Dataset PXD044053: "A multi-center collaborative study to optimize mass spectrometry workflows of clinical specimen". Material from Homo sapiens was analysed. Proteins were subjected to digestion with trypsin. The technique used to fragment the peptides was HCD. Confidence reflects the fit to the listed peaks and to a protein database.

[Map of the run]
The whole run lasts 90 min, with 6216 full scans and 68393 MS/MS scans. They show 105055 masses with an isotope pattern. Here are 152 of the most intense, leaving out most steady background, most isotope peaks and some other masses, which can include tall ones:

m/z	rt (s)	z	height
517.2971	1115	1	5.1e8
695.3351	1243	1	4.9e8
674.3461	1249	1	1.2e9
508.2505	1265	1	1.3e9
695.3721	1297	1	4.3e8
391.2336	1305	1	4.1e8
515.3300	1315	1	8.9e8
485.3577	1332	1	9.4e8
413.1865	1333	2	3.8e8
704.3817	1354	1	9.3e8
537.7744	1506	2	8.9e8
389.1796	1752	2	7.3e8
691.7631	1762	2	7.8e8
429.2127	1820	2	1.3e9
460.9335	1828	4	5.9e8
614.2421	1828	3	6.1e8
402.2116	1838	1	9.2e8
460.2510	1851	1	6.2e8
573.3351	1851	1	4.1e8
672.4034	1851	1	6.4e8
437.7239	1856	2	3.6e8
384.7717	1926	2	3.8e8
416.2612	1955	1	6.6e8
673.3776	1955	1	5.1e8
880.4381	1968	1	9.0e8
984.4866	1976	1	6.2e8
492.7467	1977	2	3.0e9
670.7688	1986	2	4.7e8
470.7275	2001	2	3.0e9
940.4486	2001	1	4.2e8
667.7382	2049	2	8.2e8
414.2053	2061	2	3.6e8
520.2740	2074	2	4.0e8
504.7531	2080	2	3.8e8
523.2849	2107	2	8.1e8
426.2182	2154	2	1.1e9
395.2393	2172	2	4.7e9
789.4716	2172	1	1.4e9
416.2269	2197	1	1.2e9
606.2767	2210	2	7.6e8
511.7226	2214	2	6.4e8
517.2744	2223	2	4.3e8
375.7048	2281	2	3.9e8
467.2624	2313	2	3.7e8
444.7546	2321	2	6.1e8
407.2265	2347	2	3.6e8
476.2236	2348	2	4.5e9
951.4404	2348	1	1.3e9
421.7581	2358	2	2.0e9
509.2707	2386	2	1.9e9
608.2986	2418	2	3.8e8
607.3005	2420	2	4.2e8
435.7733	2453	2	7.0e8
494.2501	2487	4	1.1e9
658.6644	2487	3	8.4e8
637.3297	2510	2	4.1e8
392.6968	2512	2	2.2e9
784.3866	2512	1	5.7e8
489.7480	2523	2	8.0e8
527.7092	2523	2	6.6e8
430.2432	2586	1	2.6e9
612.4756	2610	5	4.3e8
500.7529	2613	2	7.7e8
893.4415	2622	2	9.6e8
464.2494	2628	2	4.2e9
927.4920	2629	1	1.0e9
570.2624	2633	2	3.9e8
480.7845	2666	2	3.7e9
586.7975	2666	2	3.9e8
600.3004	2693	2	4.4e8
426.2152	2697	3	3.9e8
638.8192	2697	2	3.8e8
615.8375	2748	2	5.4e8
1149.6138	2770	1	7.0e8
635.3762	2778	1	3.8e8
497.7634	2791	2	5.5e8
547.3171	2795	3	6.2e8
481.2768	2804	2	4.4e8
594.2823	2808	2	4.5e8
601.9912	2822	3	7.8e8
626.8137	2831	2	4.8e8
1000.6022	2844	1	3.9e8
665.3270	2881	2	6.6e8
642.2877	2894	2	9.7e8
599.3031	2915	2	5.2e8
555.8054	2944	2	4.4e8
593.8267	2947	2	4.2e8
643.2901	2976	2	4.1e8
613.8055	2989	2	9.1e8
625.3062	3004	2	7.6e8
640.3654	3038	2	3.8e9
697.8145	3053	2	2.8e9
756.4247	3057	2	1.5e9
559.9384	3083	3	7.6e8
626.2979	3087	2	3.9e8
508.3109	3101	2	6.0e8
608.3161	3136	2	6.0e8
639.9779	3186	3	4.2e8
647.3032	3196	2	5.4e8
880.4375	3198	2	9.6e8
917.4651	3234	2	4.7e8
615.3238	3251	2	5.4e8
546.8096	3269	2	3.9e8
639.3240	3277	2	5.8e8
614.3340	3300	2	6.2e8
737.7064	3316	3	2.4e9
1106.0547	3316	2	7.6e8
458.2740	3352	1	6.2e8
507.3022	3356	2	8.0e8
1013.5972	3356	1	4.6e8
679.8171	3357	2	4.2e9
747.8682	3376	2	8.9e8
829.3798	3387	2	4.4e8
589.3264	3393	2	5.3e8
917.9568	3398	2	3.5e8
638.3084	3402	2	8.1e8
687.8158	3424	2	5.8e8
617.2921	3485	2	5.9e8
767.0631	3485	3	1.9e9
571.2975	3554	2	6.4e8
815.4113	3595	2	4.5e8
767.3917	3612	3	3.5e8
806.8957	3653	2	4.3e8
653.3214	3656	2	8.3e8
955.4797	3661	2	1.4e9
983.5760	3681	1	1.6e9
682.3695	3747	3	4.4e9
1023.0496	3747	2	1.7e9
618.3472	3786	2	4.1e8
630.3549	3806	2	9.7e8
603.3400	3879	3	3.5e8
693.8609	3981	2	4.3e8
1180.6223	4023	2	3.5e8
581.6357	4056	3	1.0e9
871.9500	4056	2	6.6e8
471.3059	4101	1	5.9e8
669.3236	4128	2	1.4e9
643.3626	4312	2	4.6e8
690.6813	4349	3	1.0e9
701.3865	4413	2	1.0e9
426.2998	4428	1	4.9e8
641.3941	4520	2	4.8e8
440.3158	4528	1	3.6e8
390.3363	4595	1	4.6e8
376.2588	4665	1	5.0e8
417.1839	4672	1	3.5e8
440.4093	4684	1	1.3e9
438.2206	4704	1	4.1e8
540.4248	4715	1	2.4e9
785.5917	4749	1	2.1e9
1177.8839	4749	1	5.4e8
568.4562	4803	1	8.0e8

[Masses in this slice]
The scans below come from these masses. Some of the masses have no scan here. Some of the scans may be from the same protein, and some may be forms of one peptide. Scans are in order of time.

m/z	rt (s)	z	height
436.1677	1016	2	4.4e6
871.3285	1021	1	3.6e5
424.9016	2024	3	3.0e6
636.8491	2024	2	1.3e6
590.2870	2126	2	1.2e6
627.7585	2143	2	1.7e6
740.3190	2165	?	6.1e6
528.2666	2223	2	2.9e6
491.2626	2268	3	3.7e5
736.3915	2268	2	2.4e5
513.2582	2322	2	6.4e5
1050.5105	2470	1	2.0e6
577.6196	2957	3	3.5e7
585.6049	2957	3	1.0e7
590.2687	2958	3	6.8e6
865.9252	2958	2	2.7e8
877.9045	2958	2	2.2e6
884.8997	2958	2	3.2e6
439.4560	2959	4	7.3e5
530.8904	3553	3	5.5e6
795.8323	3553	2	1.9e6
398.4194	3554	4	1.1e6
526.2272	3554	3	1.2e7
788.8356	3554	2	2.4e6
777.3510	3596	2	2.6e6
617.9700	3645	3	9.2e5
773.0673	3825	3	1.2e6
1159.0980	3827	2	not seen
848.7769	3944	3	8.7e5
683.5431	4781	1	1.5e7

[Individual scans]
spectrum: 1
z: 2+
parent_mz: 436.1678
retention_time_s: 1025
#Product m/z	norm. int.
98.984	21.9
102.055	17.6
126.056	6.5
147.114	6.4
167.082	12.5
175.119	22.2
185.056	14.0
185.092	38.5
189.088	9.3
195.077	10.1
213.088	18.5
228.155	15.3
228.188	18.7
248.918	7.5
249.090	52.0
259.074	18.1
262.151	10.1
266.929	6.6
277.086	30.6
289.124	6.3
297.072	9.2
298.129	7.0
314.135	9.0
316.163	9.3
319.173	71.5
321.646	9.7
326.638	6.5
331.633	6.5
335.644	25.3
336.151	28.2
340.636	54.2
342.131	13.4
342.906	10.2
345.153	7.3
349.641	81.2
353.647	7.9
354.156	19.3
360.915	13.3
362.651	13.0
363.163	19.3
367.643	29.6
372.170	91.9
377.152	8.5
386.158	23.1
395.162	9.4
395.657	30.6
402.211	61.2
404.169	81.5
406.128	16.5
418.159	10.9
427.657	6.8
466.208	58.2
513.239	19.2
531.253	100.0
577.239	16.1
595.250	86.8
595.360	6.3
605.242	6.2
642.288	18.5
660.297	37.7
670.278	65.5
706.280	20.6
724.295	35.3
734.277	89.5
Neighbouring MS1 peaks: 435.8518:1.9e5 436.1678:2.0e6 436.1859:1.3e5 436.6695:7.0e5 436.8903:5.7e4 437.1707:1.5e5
Candidates: {"M[+15.9949]EEM[+15.9949]GSR": "confident, 99%"}
Fragment ions: 531.253 y5-CH4SO, 595.250 y5, 404.169 precursor-CH4SO++, 319.173 y3, 402.211 y4-CH4SO, 466.208 y4, 249.090 a2, 660.297 y6-CH4SO, 724.295 y6, 277.086 b2, 175.119 y1, 706.280 y6-H2O, 213.088 b2-CH4SO, 259.074 b2-H2O, 102.055 Imm-E, 406.128 b3, 577.239 y5-H2O, 342.131 b3-CH4SO, 362.651 y6++, 262.151 y2, 353.647 y6-H2O++, 298.129 y5++, 427.657 precursor-NH3++, 289.124 y5-H2O++

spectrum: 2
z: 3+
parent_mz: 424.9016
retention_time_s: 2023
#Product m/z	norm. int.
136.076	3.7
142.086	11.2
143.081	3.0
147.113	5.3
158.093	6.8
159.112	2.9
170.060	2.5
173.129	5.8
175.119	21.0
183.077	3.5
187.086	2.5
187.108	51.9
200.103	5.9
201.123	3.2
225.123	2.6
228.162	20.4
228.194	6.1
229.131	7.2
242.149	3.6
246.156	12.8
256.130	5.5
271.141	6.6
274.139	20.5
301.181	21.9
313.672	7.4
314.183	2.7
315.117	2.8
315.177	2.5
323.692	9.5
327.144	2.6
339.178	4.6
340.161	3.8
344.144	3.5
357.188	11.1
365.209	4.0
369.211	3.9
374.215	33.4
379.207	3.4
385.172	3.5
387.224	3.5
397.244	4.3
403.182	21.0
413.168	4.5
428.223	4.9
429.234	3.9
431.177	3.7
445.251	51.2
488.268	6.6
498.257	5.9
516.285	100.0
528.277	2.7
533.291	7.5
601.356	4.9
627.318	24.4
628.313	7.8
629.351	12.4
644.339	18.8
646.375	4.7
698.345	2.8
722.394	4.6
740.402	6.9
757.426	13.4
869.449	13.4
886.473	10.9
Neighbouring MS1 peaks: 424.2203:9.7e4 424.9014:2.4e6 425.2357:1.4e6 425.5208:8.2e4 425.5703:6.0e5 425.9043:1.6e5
Candidates: {"LSK[+58.0055]ELQAAQAR": "likely, 75%"}
Fragment ions: 516.285 y5, 445.251 y4, 374.215 y3, 627.318 y6-NH3, 175.119 y1, 403.182 internal SK[+58.0055]E, 274.139 internal SK[+58.0055], 869.449 y8-NH3, 757.426 y7, 246.156 y2, 629.351 b5, 357.188 y3-NH3, 886.473 y8, 229.131 y2-NH3, 740.402 y7-NH3, 158.093 y1-NH3, 271.141 internal QAA, 200.103 internal QA, 498.257 b4-H2O, 173.129 a2, 256.130 internal SK[+58.0055]-H2O, 428.223 y4-NH3, 601.356 a5, 369.211 b3-H2O, 429.234 internal K[+58.0055]EL, 242.149 internal LQ, 387.224 b3, 385.172 internal SK[+58.0055]E-H2O, 379.207 b6++, 201.123 b2, 143.081 internal AA, 528.277 y9-NH3++, 315.177 b5++

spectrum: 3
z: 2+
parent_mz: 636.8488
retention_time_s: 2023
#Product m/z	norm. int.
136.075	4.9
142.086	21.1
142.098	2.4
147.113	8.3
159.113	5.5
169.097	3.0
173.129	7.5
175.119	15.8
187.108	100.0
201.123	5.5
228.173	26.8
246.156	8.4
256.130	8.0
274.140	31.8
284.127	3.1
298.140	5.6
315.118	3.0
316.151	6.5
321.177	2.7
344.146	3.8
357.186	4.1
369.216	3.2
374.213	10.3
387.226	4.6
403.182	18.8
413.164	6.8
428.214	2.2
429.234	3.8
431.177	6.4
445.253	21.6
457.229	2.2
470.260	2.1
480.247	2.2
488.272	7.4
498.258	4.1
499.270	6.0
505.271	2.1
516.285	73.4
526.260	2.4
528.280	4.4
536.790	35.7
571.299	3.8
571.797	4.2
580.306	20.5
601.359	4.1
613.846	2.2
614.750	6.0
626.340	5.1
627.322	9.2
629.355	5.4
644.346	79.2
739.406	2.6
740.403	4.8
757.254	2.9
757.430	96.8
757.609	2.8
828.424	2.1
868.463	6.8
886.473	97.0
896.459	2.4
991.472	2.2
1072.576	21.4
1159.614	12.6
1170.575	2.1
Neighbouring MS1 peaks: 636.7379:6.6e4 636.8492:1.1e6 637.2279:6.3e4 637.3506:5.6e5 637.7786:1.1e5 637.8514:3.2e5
Candidates: {"LSK[+58.0055]ELQAAQAR": "likely, 75%"}
Fragment ions: 886.473 y8, 757.430 y7, 644.346 y6, 516.285 y5, 536.790 y9++, 274.140 internal SK[+58.0055], 445.253 y4, 1072.576 y9, 580.306 y10++, 403.182 internal SK[+58.0055]E, 175.119 y1, 1159.614 y10, 374.213 y3, 627.322 y6-NH3, 246.156 y2, 256.130 internal SK[+58.0055]-H2O, 173.129 a2, 868.463 y8-H2O, 316.151 internal K[+58.0055]E, 298.140 internal K[+58.0055]E-H2O, 201.123 b2, 629.355 b5, 740.403 y7-NH3, 387.226 b3, 528.280 y9-NH3++, 571.797 y10-NH3++, 498.258 b4-H2O, 601.359 a5, 357.186 y3-NH3, 571.299 y10-H2O++, 429.234 internal K[+58.0055]EL, 369.216 b3-H2O, 739.406 b6-H2O, 505.271 b9-H2O++

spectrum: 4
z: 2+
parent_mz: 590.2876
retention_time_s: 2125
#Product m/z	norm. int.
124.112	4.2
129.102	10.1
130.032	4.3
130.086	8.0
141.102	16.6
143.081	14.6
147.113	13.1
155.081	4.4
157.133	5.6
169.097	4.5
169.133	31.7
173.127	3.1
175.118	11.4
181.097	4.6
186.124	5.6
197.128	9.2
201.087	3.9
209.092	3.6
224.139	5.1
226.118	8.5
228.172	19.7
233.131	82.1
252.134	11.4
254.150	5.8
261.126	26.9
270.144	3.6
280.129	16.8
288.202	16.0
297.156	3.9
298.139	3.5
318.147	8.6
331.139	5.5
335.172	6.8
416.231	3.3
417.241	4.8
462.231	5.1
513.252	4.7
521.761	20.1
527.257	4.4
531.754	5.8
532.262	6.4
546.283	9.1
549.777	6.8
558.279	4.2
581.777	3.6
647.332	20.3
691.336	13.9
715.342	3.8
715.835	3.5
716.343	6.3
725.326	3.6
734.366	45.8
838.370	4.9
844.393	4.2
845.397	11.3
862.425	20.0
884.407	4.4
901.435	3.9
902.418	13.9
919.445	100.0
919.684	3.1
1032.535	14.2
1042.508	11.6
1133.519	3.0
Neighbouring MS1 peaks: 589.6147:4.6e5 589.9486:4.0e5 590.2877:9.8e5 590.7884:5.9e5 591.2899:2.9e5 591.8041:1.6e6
Candidates: {"M[+15.9949]LGQSTEELR": "confident, 99%"}
Fragment ions: 919.445 y8, 233.131 a2, 734.366 y6, 261.126 b2, 647.332 y5, 862.425 y7, 288.202 y2, 1032.535 y9, 902.418 y8-NH3, 175.118 y1, 845.397 y7-NH3, 197.128 b2-CH4SO, 546.283 y4, 318.147 b3, 254.150 b3-CH4SO, 417.241 y3, 901.435 y8-H2O, 581.777 precursor-NH3++

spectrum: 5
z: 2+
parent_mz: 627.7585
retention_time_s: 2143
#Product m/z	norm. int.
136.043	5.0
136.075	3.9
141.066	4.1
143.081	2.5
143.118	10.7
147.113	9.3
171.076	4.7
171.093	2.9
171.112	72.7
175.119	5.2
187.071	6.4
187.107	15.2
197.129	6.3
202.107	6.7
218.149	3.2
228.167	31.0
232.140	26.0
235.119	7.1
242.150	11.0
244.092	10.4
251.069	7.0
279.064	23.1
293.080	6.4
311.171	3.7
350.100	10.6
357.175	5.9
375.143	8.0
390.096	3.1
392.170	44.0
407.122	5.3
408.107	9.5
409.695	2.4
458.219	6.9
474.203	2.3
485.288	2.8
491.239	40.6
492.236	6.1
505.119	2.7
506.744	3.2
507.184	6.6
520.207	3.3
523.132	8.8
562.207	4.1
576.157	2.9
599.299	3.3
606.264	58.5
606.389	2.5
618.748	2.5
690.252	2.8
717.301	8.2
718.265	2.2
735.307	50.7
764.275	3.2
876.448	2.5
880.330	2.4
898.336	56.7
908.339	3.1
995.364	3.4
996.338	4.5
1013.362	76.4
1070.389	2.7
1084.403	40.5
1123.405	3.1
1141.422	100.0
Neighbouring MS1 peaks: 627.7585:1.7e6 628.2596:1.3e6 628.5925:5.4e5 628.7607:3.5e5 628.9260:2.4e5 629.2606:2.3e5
Candidates: {"LGADM[+31.9898]EDVC[+57.0215]GR": "probable, 90%"}
Fragment ions: 1141.422 y10, 1013.362 y8, 171.112 b2, 606.264 y5, 898.336 y7, 735.307 y6, 392.170 y3, 491.239 y4, 1084.403 y9, 232.140 y2, 279.064 internal DM[+31.9898], 242.150 b3, 143.118 a2, 350.100 internal ADM[+31.9898], 244.092 internal GAD, 408.107 internal DM[+31.9898]E, 523.132 internal DM[+31.9898]ED, 717.301 y6-H2O, 375.143 y3-NH3, 251.069 internal DM[+31.9898]-CO, 507.184 y8++, 293.080 internal M[+31.9898]E, 187.071 internal AD, 357.175 b4, 407.122 internal GADM[+31.9898], 175.119 y1, 996.338 y8-NH3, 562.207 y10-H2O++, 520.207 b5, 764.275 b7, 1123.405 y10-H2O, 390.096 internal DM[+31.9898]E-H2O, 618.748 precursor-H2O++, 880.330 y7-H2O

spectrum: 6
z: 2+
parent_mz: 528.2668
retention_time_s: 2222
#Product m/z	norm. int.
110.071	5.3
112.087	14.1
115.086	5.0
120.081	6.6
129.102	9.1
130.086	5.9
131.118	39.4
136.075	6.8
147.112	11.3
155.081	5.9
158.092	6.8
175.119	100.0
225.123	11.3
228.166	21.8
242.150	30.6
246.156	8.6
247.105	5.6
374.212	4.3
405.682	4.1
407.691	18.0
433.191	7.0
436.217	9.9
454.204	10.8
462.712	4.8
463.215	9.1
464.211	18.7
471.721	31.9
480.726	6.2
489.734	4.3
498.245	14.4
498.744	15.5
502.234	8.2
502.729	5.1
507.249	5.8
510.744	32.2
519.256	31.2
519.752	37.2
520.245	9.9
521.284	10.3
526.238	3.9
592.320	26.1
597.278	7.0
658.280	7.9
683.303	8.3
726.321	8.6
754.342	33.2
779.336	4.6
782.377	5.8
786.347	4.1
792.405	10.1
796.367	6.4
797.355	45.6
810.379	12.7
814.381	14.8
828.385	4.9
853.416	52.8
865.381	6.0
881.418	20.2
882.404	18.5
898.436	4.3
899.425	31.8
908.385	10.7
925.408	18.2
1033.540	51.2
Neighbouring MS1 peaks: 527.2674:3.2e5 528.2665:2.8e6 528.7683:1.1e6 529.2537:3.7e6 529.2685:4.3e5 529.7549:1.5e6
Candidates: {"LQAEAFQAR and a sodium ion in place of a proton (+21.982 Da), position not fixed by the fragments": "probable, 90%"}
Fragment ions: 175.119 y1, 853.416 a8, 797.355 y7-NH3, 519.752 precursor-NH3++, 471.721 y8++, 519.256 precursor-H2O++, 242.150 b2, 592.320 y5, 881.418 b8, 464.211 b4, 925.408 y8-NH3, 407.691 y7++, 814.381 y7, 112.087 Imm-R-NH3, 810.379 b7, 225.123 b2-NH3, 521.284 y4, 436.217 a4, 463.215 y8-NH3++, 246.156 y2, 726.321 y6-NH3, 158.092 y1-NH3, 120.081 Imm-F, 796.367 y7-H2O, 782.377 a7, 462.712 y8-H2O++, 374.212 y3

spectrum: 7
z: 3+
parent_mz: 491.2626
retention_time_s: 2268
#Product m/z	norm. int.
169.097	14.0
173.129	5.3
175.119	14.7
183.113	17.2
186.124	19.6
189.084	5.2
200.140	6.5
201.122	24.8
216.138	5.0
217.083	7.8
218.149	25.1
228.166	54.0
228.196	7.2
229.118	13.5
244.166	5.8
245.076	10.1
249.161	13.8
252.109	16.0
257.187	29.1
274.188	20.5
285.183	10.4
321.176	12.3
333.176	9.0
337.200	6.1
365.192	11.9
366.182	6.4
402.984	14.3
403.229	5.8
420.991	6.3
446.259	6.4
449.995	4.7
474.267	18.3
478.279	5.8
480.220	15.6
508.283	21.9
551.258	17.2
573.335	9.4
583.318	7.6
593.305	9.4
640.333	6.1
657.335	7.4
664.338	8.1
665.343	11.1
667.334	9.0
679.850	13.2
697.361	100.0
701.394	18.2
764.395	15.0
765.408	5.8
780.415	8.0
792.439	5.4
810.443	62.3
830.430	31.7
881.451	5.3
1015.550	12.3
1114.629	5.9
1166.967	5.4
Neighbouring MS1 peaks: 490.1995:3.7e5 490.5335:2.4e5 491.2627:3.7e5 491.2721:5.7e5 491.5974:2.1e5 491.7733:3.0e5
Candidates: {"LDEVK[+57.0215]EQVAEVR": "probable, 90%"}
Fragment ions: 830.430 y7, 201.122 a2, 508.283 y8++, 274.188 y2, 474.267 y4, 701.394 y6, 175.119 y1, 229.118 b2, 679.850 y11++, 1015.550 y8, 573.335 y5, 640.333 b11-H2O++, 1114.629 y9, 403.229 y3

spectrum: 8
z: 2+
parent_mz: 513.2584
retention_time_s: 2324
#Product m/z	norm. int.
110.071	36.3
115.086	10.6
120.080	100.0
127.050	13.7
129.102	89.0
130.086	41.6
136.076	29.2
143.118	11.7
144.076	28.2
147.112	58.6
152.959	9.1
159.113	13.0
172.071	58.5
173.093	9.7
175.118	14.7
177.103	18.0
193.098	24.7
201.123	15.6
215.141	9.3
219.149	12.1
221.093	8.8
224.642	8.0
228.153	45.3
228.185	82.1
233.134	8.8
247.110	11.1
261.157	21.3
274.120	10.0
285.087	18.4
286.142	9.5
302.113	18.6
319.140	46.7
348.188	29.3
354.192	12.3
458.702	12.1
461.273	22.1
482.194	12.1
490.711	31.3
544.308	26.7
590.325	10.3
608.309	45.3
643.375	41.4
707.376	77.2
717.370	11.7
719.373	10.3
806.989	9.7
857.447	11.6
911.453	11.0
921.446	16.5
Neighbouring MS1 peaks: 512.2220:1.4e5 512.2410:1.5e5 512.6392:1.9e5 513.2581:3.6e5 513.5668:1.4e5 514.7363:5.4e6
Candidates: {"NGFVM[+15.9949]LSNK": "confident, 99%"}
Fragment ions: 120.080 Imm-F, 129.102 y1-H2O, 707.376 y6, 147.112 y1, 172.071 b2, 319.140 b3, 608.309 y5, 130.086 y1-NH3, 643.375 y6-CH4SO, 348.188 y3, 144.076 a2, 544.308 y5-CH4SO, 461.273 y4, 261.157 y2, 302.113 b3-NH3, 201.123 internal LS, 354.192 y6++, 247.110 internal VM[+15.9949], 911.453 y8

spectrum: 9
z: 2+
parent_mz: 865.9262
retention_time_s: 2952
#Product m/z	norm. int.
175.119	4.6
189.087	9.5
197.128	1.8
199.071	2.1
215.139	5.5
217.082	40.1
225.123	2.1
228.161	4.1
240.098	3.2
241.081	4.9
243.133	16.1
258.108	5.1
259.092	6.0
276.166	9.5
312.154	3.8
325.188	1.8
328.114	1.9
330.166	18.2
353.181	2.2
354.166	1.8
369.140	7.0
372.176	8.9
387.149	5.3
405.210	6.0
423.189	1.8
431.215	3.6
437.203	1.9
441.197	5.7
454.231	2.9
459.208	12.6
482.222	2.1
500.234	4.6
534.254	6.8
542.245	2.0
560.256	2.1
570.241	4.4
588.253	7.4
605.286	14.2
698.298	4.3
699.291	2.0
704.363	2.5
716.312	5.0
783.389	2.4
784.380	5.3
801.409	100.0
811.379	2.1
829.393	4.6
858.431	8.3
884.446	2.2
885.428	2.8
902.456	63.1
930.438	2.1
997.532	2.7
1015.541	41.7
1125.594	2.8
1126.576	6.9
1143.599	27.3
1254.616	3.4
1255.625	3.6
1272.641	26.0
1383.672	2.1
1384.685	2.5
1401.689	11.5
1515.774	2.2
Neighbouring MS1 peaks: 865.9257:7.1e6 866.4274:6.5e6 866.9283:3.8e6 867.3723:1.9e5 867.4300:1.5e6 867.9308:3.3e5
Candidates: {"SELEEQLTPVAEETR": "confident, 99%"}
Fragment ions: 801.409 y7, 902.456 y8, 1015.541 y9, 217.082 b2, 1143.599 y10, 1272.641 y11, 330.166 b3, 243.133 internal EL, 605.286 y5, 459.208 b4, 1401.689 y12, 189.087 a2, 276.166 y2, 372.176 internal ELE, 588.253 b5, 369.140 internal EEQ-H2O, 534.254 y4, 259.092 internal EE, 405.210 y3, 441.197 b4-H2O, 215.139 internal LT, 387.149 internal EEQ, 784.380 y7-NH3, 258.108 internal EQ, 716.312 b6, 241.081 internal EE-H2O, 500.234 internal LEEQ, 829.393 b7, 175.119 y1, 570.241 b5-H2O, 698.298 b6-H2O, 312.154 b3-H2O, 1255.625 y11-NH3, 431.215 a4, 240.098 internal EQ-H2O, 885.428 y8-NH3, 1125.594 y10-H2O, 997.532 y9-H2O, 1384.685 y12-H2O 13C, 704.363 y6, 884.446 y8-H2O, 225.123 internal EL-H2O, 199.071 b2-H2O, 930.438 b8, 811.379 b7-H2O, 560.256 a5, 1383.672 y12-H2O, 197.128 internal PV, 354.166 internal ELE-H2O

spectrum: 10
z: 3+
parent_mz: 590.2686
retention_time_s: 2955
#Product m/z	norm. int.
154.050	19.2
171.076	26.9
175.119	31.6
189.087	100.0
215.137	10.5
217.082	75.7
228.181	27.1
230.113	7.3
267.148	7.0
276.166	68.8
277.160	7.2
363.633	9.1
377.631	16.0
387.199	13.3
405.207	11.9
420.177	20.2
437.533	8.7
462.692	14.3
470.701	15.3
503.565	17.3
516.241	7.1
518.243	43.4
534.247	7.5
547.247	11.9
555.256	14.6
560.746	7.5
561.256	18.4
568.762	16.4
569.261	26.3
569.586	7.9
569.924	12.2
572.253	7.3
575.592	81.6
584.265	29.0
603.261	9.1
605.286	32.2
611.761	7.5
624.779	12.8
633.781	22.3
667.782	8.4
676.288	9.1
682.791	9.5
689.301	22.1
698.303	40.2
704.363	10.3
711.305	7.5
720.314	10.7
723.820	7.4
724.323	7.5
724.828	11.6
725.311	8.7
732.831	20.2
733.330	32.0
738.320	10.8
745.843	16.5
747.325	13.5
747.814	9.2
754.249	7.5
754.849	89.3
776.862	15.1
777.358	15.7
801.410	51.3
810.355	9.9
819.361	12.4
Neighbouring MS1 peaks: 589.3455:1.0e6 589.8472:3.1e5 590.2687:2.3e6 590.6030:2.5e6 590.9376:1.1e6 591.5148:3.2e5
Against scan 9, this peptide measures about 37.95 Da heavier. The peaks in common include that scan's b2, y1, y2, y3, y4, y5, y6 and y7. Shifted by that mass: scan 9's b6 to 754.249.
Candidates: {"SELEEQLTPVAEETR and a calcium ion in place of two protons (+37.947 Da), position not fixed by the fragments": "probable, 90%"}
Fragment ions: 189.087 a2, 217.082 b2, 276.166 y2, 801.410 y7, 518.243 y13+++, 605.286 y5, 175.119 y1, 584.265 precursor-H2O+++, 561.256 y14+++, 777.358 y13++ 13C, 776.862 y13++, 387.199 y3-H2O, 405.207 y3, 720.314 y12++, 704.363 y6, 534.247 y4, 711.305 y12-H2O++, 754.249 b6, 516.241 y4-H2O

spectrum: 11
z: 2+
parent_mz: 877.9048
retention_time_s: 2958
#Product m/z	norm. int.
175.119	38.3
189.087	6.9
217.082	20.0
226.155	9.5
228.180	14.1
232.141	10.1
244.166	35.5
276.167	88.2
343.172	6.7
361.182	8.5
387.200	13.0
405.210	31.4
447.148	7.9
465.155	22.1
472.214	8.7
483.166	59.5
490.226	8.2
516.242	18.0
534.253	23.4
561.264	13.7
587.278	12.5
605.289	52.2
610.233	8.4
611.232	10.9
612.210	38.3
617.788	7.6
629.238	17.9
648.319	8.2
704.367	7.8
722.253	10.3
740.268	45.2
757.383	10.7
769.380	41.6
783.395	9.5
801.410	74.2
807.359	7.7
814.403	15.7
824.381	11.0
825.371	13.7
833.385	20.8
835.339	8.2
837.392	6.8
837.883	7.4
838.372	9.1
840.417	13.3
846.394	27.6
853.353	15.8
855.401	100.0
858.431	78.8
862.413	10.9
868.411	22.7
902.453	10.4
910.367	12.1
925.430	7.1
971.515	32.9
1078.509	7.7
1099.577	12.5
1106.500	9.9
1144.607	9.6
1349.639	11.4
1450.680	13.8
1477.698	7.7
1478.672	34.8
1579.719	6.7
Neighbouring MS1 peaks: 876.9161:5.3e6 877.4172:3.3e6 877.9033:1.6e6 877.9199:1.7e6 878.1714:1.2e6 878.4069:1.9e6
Compared with scan 9, the neutral mass is about 23.96 Da heavier. The peaks in common include scan 9's b2, y1, y2, y3, y4, y5, y7 and y8. Shifted by that mass: scan 9's b4 to 483.166, b5 to 612.210, b6 to 740.268, b7 to 853.353.
Candidates: {"SELEEQLTPVAEETR with an aluminium ion in place of three protons (+23.958 Da); the site is not settled": "probable, 90%"}
Fragment ions: 276.167 y2, 801.410 y7, 483.166 b4, 605.289 y5, 740.268 b6, 612.210 b5, 175.119 y1, 405.210 y3, 534.253 y4, 465.155 b4-H2O, 217.082 b2, 516.242 y4-H2O, 853.353 b7, 387.200 y3-H2O, 587.278 y5-H2O, 902.453 y8, 722.253 b6-H2O, 783.395 y7-H2O, 835.339 b7-H2O, 189.087 a2

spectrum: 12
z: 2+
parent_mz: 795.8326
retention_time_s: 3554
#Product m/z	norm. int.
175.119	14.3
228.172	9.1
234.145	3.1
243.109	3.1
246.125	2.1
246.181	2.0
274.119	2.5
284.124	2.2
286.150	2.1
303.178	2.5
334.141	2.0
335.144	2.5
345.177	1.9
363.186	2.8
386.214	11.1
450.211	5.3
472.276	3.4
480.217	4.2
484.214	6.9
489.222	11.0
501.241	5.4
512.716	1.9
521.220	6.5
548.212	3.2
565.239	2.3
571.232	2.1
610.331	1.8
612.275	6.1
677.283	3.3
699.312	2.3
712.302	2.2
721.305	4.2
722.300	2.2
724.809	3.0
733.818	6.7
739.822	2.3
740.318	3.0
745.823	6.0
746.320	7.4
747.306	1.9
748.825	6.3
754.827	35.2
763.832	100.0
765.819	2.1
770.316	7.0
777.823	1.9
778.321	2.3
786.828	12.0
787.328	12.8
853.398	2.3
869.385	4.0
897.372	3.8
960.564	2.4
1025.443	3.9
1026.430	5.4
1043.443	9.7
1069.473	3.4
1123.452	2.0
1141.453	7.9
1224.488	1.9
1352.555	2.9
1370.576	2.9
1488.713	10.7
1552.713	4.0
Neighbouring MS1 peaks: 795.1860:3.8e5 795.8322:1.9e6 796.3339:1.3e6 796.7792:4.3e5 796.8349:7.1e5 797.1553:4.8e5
Candidates: {"SWFEPLVEDM[+15.9949]QR with a calcium ion in place of two protons (+37.947 Da) (unlocalised)": "probable, 90%"}
Fragment ions: 763.832 precursor-CH4SO++, 175.119 y1, 787.328 precursor-NH3++, 786.828 precursor-H2O++, 386.214 y3-CH4SO, 1141.453 b9, 501.241 y4-CH4SO, 1026.430 b8, 450.211 y3, 869.385 a7, 897.372 b7, 548.212 y4-NH3, 1352.555 b11-CH4SO, 303.178 y2, 274.119 b2, 565.239 y4, 286.150 y2-NH3, 246.125 a2, 1123.452 b9-H2O, 1224.488 b10-CH4SO

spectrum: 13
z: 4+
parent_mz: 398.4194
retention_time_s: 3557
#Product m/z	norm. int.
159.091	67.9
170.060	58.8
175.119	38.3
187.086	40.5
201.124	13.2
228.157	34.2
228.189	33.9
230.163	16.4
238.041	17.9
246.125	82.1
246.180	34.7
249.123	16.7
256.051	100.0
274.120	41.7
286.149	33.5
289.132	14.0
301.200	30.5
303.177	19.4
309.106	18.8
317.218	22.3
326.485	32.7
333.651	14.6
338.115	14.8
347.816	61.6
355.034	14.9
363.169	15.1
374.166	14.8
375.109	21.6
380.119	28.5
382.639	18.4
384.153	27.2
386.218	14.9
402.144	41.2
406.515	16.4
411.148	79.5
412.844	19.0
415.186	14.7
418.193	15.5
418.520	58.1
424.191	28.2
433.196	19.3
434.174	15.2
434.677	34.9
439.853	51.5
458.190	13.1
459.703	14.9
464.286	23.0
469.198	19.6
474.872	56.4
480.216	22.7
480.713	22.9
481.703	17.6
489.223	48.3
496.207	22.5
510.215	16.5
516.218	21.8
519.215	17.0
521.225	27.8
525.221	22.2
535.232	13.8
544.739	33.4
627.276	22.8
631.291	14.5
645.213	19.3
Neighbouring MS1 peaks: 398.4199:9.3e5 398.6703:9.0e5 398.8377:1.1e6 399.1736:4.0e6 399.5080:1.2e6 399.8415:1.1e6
Candidates: no confident match

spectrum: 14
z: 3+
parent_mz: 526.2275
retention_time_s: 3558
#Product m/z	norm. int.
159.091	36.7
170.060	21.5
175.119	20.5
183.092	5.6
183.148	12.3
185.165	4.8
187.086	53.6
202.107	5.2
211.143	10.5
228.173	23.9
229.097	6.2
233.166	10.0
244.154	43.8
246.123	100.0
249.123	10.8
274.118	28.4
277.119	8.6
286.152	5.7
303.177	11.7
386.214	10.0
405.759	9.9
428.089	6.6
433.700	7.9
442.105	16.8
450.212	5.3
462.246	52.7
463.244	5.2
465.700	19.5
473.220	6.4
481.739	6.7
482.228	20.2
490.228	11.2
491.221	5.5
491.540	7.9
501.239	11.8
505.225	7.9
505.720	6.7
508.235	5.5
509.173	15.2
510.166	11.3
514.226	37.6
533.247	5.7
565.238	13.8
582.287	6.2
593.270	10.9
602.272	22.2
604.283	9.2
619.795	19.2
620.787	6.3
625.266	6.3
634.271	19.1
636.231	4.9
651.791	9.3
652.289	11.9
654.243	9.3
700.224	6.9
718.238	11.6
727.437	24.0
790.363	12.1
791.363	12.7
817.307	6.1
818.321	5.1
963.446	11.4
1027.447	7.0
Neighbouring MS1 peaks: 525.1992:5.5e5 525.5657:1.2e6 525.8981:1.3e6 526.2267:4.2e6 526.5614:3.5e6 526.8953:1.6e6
Relative to scan 12, the neutral mass is about 13.99 Da lighter. Recurring here: that scan's b2, y1, y2, y3 and y4.
Candidates: {"SWFEPLVEDM[+15.9949]QR with an aluminium ion in place of three protons (+23.958 Da) (unlocalised)": "probable, 90%"}
Fragment ions: 246.123 a2, 514.226 y8++, 159.091 Imm-W, 274.118 b2, 175.119 y1, 482.228 y8-CH4SO++, 465.700 y7++, 565.238 y4, 501.239 y4-CH4SO, 303.177 y2, 718.238 y5, 963.446 y8-CH4SO, 386.214 y3-CH4SO, 654.243 y5-CH4SO, 433.700 y7-CH4SO++, 505.225 y8-H2O++, 1027.447 y8, 700.224 y5-H2O, 817.307 y6, 286.152 y2-NH3, 450.212 y3

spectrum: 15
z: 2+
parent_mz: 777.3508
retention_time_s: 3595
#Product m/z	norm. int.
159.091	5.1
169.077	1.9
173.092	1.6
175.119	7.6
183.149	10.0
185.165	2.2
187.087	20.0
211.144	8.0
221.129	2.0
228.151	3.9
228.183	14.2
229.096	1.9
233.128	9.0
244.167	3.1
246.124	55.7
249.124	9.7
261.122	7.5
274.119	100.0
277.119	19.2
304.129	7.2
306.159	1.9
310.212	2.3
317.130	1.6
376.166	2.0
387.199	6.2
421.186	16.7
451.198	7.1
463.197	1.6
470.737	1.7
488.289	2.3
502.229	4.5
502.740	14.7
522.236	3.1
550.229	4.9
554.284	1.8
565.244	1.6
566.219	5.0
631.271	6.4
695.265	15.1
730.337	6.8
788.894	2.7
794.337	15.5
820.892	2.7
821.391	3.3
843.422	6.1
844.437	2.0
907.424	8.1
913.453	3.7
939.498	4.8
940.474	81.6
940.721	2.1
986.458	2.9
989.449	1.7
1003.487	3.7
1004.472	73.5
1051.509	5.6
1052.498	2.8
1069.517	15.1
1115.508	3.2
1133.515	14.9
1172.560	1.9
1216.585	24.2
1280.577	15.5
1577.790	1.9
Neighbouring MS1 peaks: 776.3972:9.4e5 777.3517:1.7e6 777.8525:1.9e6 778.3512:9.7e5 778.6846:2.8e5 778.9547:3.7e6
Relative to scan 14, this peptide measures about 22.97 Da lighter. The peaks in common include that scan's b2 and y1. Moved by the same mass, divided by the ion's charge: scan 14's y5 to 695.265, y6 to 794.337, y8 to 1004.472, y8++ to 502.740.
Candidates: {"SWFEPLVEDM[+15.9949]Q[+0.9840]R": "confident, 99%"}
Fragment ions: 274.119 b2, 940.474 y8-CH4SO, 1004.472 y8, 246.124 a2, 1216.585 y10-CH4SO, 277.119 internal FE, 421.186 b3, 794.337 y6, 1280.577 y10, 1069.517 y9-CH4SO, 695.265 y5, 1133.515 y9, 502.740 y8++, 183.149 internal PL-CO, 249.124 internal FE-CO, 907.424 y7, 211.144 internal PL, 175.119 y1, 451.198 y3, 730.337 y6-CH4SO, 631.271 y5-CH4SO, 387.199 y3-CH4SO, 843.422 y7-CH4SO, 159.091 Imm-W, 566.219 y4, 550.229 b4, 502.229 y4-CH4SO, 1115.508 y9-H2O, 522.236 a4, 986.458 y8-H2O, 310.212 internal PLV, 554.284 internal PLVED, 470.737 y8-CH4SO++, 463.197 internal WFE

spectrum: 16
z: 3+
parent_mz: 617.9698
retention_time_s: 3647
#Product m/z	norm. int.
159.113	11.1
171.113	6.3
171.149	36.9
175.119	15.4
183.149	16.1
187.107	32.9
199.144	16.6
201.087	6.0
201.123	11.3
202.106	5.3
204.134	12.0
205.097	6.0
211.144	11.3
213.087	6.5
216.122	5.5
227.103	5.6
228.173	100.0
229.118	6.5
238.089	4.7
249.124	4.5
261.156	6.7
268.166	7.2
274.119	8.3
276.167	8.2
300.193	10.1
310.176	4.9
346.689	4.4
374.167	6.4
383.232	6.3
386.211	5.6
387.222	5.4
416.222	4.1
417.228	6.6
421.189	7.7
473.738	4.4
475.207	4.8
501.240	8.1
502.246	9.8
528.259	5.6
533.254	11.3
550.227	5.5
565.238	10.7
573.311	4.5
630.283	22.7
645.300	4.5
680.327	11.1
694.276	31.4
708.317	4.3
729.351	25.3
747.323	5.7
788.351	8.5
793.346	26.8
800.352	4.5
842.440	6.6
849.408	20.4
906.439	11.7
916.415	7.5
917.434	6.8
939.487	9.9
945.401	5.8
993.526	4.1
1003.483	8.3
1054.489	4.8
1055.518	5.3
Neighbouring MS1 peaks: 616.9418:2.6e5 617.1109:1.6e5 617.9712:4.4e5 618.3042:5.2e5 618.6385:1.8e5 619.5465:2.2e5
Candidates: {"LK[+58.0055]SWFEPLVEDM[+15.9949]QR": "likely, 75%"}
Fragment ions: 694.276 y5, 793.346 y6, 729.351 y6-CH4SO, 630.283 y5-CH4SO, 849.408 b6, 175.119 y1, 906.439 y7, 565.238 y4, 300.193 b2, 939.487 y8-CH4SO, 502.246 y8++, 274.119 y4-H2O++, 1003.483 y8, 501.240 y4-CH4SO, 421.189 internal SWF, 842.440 y7-CH4SO, 374.167 internal FEP, 386.211 y3-CH4SO, 550.227 internal SWFE, 387.222 b3, 573.311 b4, 473.738 b7++

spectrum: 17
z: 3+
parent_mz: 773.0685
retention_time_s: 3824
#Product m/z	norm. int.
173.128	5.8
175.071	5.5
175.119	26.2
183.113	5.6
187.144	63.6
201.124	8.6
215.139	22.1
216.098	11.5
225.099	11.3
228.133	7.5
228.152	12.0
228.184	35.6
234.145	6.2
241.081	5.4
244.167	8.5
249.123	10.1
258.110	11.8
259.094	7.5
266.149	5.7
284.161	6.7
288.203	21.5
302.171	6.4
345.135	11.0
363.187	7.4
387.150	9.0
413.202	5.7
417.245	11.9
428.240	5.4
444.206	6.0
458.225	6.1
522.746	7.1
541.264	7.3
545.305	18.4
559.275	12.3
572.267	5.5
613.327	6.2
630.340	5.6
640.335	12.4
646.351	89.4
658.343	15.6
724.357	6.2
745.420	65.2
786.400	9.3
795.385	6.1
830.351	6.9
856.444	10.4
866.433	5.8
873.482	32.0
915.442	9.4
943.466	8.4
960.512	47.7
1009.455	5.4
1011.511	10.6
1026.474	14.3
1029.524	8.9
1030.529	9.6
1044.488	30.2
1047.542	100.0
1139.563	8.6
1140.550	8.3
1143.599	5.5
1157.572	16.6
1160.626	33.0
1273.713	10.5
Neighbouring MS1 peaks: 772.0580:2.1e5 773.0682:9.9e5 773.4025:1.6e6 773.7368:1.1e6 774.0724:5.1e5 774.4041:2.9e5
Candidates: {"TLSEQVQEELLSSQVTQELR": "confident, 99%"}
Fragment ions: 1047.542 y9, 646.351 y5, 745.420 y6, 187.144 a2, 960.512 y8, 1160.626 y10, 873.482 y7, 1044.488 b9, 175.119 y1, 215.139 b2, 288.203 y2, 545.305 y4, 1157.572 b10, 658.343 b6, 1026.474 b9-H2O, 640.335 b6-H2O, 559.275 b5, 417.245 y3, 258.110 internal EQ, 216.098 internal SQ, 1273.713 y11, 856.444 y7-NH3, 1030.529 y9-H2O 13C, 915.442 b8, 786.400 b7, 387.150 internal QEE, 1029.524 y9-H2O, 201.124 internal LS, 1139.563 b10-H2O, 1140.550 b10-NH3, 228.133 internal QV, 259.094 internal EE, 541.264 b5-H2O, 284.161 b3-H2O, 302.171 b3, 458.225 internal LSEQ, 444.206 internal SEQV, 173.128 internal LS-CO, 413.202 b4-H2O, 183.113 internal LS-H2O, 175.071 internal SS, 1143.599 y10-NH3, 241.081 internal EE-H2O, 428.240 y7-H2O++

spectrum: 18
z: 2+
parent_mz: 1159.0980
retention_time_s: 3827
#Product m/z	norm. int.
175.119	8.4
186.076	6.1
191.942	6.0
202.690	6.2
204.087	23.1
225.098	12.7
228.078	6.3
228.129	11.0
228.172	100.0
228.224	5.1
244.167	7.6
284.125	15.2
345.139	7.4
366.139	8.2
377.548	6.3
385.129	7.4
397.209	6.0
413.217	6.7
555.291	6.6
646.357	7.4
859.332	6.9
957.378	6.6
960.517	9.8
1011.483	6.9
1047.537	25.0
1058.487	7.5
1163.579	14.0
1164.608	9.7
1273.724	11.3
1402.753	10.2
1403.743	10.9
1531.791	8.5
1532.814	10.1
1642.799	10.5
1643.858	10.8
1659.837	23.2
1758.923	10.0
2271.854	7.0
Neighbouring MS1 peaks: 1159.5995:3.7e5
The same neutral mass as scan 17, in a different charge state and at about the same time. Shared peaks include that scan's y1, y5, y8, y9 and y11.
Candidates: {"TLSEQVQEELLSSQVTQELR": "probable, 90%"}
Fragment ions: 1047.537 y9, 1659.837 y14, 1273.724 y11, 1642.799 y14-NH3, 1402.753 y12, 1758.923 y15, 960.517 y8, 1531.791 y13, 175.119 y1, 345.139 internal SEQ, 646.357 y5

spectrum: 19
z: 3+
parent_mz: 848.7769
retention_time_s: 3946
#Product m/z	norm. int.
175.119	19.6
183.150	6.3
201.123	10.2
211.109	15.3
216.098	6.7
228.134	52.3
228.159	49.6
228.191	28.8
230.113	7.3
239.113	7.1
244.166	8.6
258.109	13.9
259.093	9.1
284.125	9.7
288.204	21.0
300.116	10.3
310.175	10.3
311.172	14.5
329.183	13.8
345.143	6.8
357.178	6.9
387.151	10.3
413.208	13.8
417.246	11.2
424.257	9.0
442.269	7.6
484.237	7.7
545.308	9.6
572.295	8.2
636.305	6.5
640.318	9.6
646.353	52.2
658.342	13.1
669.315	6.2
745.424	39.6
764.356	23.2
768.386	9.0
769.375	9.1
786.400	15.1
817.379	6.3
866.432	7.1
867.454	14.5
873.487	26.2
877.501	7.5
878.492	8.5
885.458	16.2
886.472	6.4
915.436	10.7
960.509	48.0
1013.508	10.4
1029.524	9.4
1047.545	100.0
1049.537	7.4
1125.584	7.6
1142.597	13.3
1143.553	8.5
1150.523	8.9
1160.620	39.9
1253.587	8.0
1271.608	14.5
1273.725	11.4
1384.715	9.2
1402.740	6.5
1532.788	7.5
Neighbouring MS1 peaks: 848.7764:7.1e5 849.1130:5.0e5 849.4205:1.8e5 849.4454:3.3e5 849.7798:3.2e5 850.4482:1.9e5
Compared with scan 17, this peptide measures about 227.13 Da heavier. Recurring here: scan 17's y4, y5, y6, y7, y8, y9, y10 and y11. Moved by the same mass: that scan's b2 to 442.269 (b4 here), b5 to 786.400 (b7 here), b6 to 885.458 (b8 here), b7 to 1013.508 (b9 here), b9 to 1271.608 (b11 here).
Candidates: {"VQTLSEQVQEELLSSQVTQELR": "confident, 99%"}
Fragment ions: 1047.545 y9, 228.134 b2, 646.353 y5, 960.509 y8, 1160.620 y10, 745.424 y6, 873.487 y7, 288.204 y2, 175.119 y1, 885.458 b8, 211.109 b2-NH3, 786.400 b7, 311.172 b3-H2O, 1271.608 b11, 867.454 b8-H2O, 258.109 internal EQ, 329.183 b3, 1142.597 y10-H2O, 658.342 b6, 1273.725 y11, 417.246 y3, 1013.508 b9, 387.151 internal QEE, 201.123 internal LS, 640.318 b6-H2O, 545.308 y4, 1029.524 y9-H2O, 1384.715 b12, 769.375 b7-NH3, 259.093 internal EE, 768.386 b7-H2O, 424.257 b4-H2O, 572.295 y10-NH3++, 1253.587 b11-H2O, 442.269 b4, 230.113 internal QT, 357.178 internal EQV, 345.143 internal SEQ, 216.098 internal SQ, 1402.740 y12

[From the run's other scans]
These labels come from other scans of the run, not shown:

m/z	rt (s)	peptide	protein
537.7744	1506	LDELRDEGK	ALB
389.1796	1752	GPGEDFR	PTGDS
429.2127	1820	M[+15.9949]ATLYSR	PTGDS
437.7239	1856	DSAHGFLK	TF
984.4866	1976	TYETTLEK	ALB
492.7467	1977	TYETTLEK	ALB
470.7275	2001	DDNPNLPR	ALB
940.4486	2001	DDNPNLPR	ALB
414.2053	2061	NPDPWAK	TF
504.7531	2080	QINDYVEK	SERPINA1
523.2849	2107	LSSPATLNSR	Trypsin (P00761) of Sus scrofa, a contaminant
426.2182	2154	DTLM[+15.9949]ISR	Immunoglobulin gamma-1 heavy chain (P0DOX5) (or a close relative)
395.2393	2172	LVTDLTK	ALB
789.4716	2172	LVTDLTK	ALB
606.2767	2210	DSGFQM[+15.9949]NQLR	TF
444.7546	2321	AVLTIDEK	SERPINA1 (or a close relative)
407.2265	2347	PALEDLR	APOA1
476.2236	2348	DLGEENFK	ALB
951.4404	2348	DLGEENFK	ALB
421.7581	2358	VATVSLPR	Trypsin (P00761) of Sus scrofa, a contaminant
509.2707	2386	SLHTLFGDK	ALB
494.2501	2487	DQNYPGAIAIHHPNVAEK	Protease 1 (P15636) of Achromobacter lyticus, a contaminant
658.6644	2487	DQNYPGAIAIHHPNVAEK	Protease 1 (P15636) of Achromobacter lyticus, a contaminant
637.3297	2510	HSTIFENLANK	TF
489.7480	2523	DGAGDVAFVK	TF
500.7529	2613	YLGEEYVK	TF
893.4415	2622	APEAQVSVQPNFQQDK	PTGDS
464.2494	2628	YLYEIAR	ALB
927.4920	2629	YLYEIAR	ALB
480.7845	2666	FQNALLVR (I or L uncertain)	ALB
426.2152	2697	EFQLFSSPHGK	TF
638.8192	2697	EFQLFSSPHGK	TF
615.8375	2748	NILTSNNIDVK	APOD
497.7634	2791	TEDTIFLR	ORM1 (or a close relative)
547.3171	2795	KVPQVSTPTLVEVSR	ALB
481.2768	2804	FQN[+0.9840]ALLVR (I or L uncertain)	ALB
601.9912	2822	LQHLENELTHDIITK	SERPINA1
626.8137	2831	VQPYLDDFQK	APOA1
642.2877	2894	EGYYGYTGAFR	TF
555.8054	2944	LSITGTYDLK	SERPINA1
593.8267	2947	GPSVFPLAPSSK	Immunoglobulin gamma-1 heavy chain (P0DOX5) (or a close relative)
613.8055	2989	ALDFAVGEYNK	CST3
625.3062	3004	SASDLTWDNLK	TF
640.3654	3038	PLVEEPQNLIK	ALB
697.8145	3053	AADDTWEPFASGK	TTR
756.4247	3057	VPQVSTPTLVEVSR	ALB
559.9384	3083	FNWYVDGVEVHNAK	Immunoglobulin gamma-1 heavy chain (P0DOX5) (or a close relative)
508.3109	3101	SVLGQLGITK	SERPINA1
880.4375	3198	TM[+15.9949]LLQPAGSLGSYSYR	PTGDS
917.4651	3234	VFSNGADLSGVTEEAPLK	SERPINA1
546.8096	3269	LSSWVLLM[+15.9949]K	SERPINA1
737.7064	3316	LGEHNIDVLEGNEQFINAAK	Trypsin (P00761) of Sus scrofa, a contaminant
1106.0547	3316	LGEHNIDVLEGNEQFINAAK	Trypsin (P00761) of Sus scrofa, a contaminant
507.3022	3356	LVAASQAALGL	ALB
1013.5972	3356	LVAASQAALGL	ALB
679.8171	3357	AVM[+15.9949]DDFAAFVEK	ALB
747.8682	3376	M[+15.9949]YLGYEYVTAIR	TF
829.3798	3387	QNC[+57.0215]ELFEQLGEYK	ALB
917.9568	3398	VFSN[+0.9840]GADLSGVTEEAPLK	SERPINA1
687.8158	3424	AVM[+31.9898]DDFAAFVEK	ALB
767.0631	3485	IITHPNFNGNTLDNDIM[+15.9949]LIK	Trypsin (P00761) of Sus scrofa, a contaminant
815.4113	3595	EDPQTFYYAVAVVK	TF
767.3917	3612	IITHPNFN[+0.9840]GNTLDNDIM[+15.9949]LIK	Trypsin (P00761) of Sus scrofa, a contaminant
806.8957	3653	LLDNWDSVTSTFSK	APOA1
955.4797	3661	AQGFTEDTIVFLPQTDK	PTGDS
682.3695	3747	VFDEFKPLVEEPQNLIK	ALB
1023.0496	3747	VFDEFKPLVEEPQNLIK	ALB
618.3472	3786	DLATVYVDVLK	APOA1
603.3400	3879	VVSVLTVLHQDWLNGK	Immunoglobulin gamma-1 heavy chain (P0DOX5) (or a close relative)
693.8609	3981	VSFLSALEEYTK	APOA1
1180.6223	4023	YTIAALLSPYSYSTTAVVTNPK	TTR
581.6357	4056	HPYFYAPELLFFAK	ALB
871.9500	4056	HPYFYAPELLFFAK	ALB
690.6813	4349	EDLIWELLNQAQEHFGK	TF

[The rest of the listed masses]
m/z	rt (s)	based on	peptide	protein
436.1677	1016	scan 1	M[+15.9949]EEM[+15.9949]GSR	APOE
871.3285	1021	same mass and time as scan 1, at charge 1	M[+15.9949]EEM[+15.9949]GSR	APOE
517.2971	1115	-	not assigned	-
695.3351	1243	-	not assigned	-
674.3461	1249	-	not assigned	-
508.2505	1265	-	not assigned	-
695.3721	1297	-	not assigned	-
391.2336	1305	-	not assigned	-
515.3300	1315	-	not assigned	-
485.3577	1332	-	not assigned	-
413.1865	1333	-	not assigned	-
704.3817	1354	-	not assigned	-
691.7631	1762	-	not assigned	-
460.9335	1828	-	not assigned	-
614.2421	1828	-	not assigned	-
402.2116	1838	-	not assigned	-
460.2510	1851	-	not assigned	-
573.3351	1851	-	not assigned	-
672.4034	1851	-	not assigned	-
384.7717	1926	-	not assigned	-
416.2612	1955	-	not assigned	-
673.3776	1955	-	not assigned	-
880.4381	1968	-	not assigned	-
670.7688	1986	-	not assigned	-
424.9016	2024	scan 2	LSK[+58.0055]ELQAAQAR (uncertain)	APOE, if the peptide is right
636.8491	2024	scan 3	LSK[+58.0055]ELQAAQAR (uncertain)	APOE, if the peptide is right
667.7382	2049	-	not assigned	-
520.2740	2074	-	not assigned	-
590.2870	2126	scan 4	M[+15.9949]LGQSTEELR	APOE
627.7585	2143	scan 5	LGADM[+31.9898]EDVC[+57.0215]GR	APOE
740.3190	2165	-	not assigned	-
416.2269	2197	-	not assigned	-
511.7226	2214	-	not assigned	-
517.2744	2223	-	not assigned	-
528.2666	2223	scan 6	LQAEAFQAR + a sodium ion in place of a proton (+21.982 Da) (site open)	APOE
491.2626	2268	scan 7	LDEVK[+57.0215]EQVAEVR	APOE
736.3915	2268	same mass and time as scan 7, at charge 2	LDEVK[+57.0215]EQVAEVR	APOE
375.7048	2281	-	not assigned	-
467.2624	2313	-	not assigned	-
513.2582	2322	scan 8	NGFVM[+15.9949]LSNK	PROS1
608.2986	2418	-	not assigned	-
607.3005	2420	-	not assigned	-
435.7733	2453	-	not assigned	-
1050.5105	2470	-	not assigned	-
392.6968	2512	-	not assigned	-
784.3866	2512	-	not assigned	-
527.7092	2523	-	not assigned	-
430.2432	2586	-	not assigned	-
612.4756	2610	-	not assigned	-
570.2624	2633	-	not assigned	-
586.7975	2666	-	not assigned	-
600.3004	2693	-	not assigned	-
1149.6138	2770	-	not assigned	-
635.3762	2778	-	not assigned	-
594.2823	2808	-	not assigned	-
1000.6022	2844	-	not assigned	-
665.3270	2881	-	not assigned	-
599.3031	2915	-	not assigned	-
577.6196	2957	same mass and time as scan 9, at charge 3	SELEEQLTPVAEETR	APOE
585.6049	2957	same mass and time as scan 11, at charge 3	SELEEQLTPVAEETR with an aluminium ion in place of three protons (+23.958 Da) (unlocalised)	APOE
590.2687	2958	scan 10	SELEEQLTPVAEETR plus a calcium ion in place of two protons (+37.947 Da), site not determined	APOE
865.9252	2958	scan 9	SELEEQLTPVAEETR	APOE
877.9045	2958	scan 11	SELEEQLTPVAEETR plus an aluminium ion in place of three protons (+23.958 Da), site not determined	APOE
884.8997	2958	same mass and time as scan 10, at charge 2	SELEEQLTPVAEETR and a calcium ion in place of two protons (+37.947 Da), position not fixed by the fragments	APOE
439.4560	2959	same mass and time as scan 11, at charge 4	SELEEQLTPVAEETR and an aluminium ion in place of three protons (+23.958 Da), position not fixed by the fragments	APOE
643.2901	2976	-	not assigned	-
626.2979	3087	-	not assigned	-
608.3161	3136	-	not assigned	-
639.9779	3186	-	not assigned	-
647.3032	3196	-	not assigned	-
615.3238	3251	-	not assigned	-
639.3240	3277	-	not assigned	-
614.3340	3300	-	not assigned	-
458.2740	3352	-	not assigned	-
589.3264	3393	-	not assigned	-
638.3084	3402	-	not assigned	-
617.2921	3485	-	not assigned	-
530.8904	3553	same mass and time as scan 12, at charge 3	SWFEPLVEDM[+15.9949]QR and a calcium ion in place of two protons (+37.947 Da), position not fixed by the fragments	APOE
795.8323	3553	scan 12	SWFEPLVEDM[+15.9949]QR with a calcium ion in place of two protons (+37.947 Da); the site is not settled	APOE
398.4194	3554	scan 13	not assigned	-
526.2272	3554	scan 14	SWFEPLVEDM[+15.9949]QR and an aluminium ion in place of three protons (+23.958 Da), position not fixed by the fragments	APOE
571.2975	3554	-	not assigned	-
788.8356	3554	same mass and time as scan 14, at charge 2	SWFEPLVEDM[+15.9949]QR with an aluminium ion in place of three protons (+23.958 Da); the site is not settled	APOE
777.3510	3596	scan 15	SWFEPLVEDM[+15.9949]Q[+0.9840]R	APOE
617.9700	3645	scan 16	LK[+58.0055]SWFEPLVEDM[+15.9949]QR (uncertain)	APOE, if the peptide is right
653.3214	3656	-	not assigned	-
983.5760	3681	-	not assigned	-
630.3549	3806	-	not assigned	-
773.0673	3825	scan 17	TLSEQVQEELLSSQVTQELR	APOE
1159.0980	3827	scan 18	TLSEQVQEELLSSQVTQELR	APOE
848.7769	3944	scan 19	VQTLSEQVQEELLSSQVTQELR	APOE
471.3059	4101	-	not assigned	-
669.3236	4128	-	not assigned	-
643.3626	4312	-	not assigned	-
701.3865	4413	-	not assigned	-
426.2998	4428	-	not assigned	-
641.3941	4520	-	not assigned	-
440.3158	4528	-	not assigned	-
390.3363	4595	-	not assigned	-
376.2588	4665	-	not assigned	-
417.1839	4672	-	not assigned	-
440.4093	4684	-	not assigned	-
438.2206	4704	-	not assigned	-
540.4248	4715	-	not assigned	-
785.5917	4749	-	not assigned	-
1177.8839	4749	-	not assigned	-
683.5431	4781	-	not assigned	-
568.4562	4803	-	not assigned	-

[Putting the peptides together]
- Scans 1, 4, 5, 6, 7, 9, 10, 11, 12, 14, 15, 17, 18 and 19: 9 peptides of Apolipoprotein E (APOE, P02649). These scans cover residues 58-79, 94-108, 122-132, 143-152, 236-242, 247-258, 270-278 and 281-292 of its 317 residues. Scans 2, 3 and 16 may belong here too.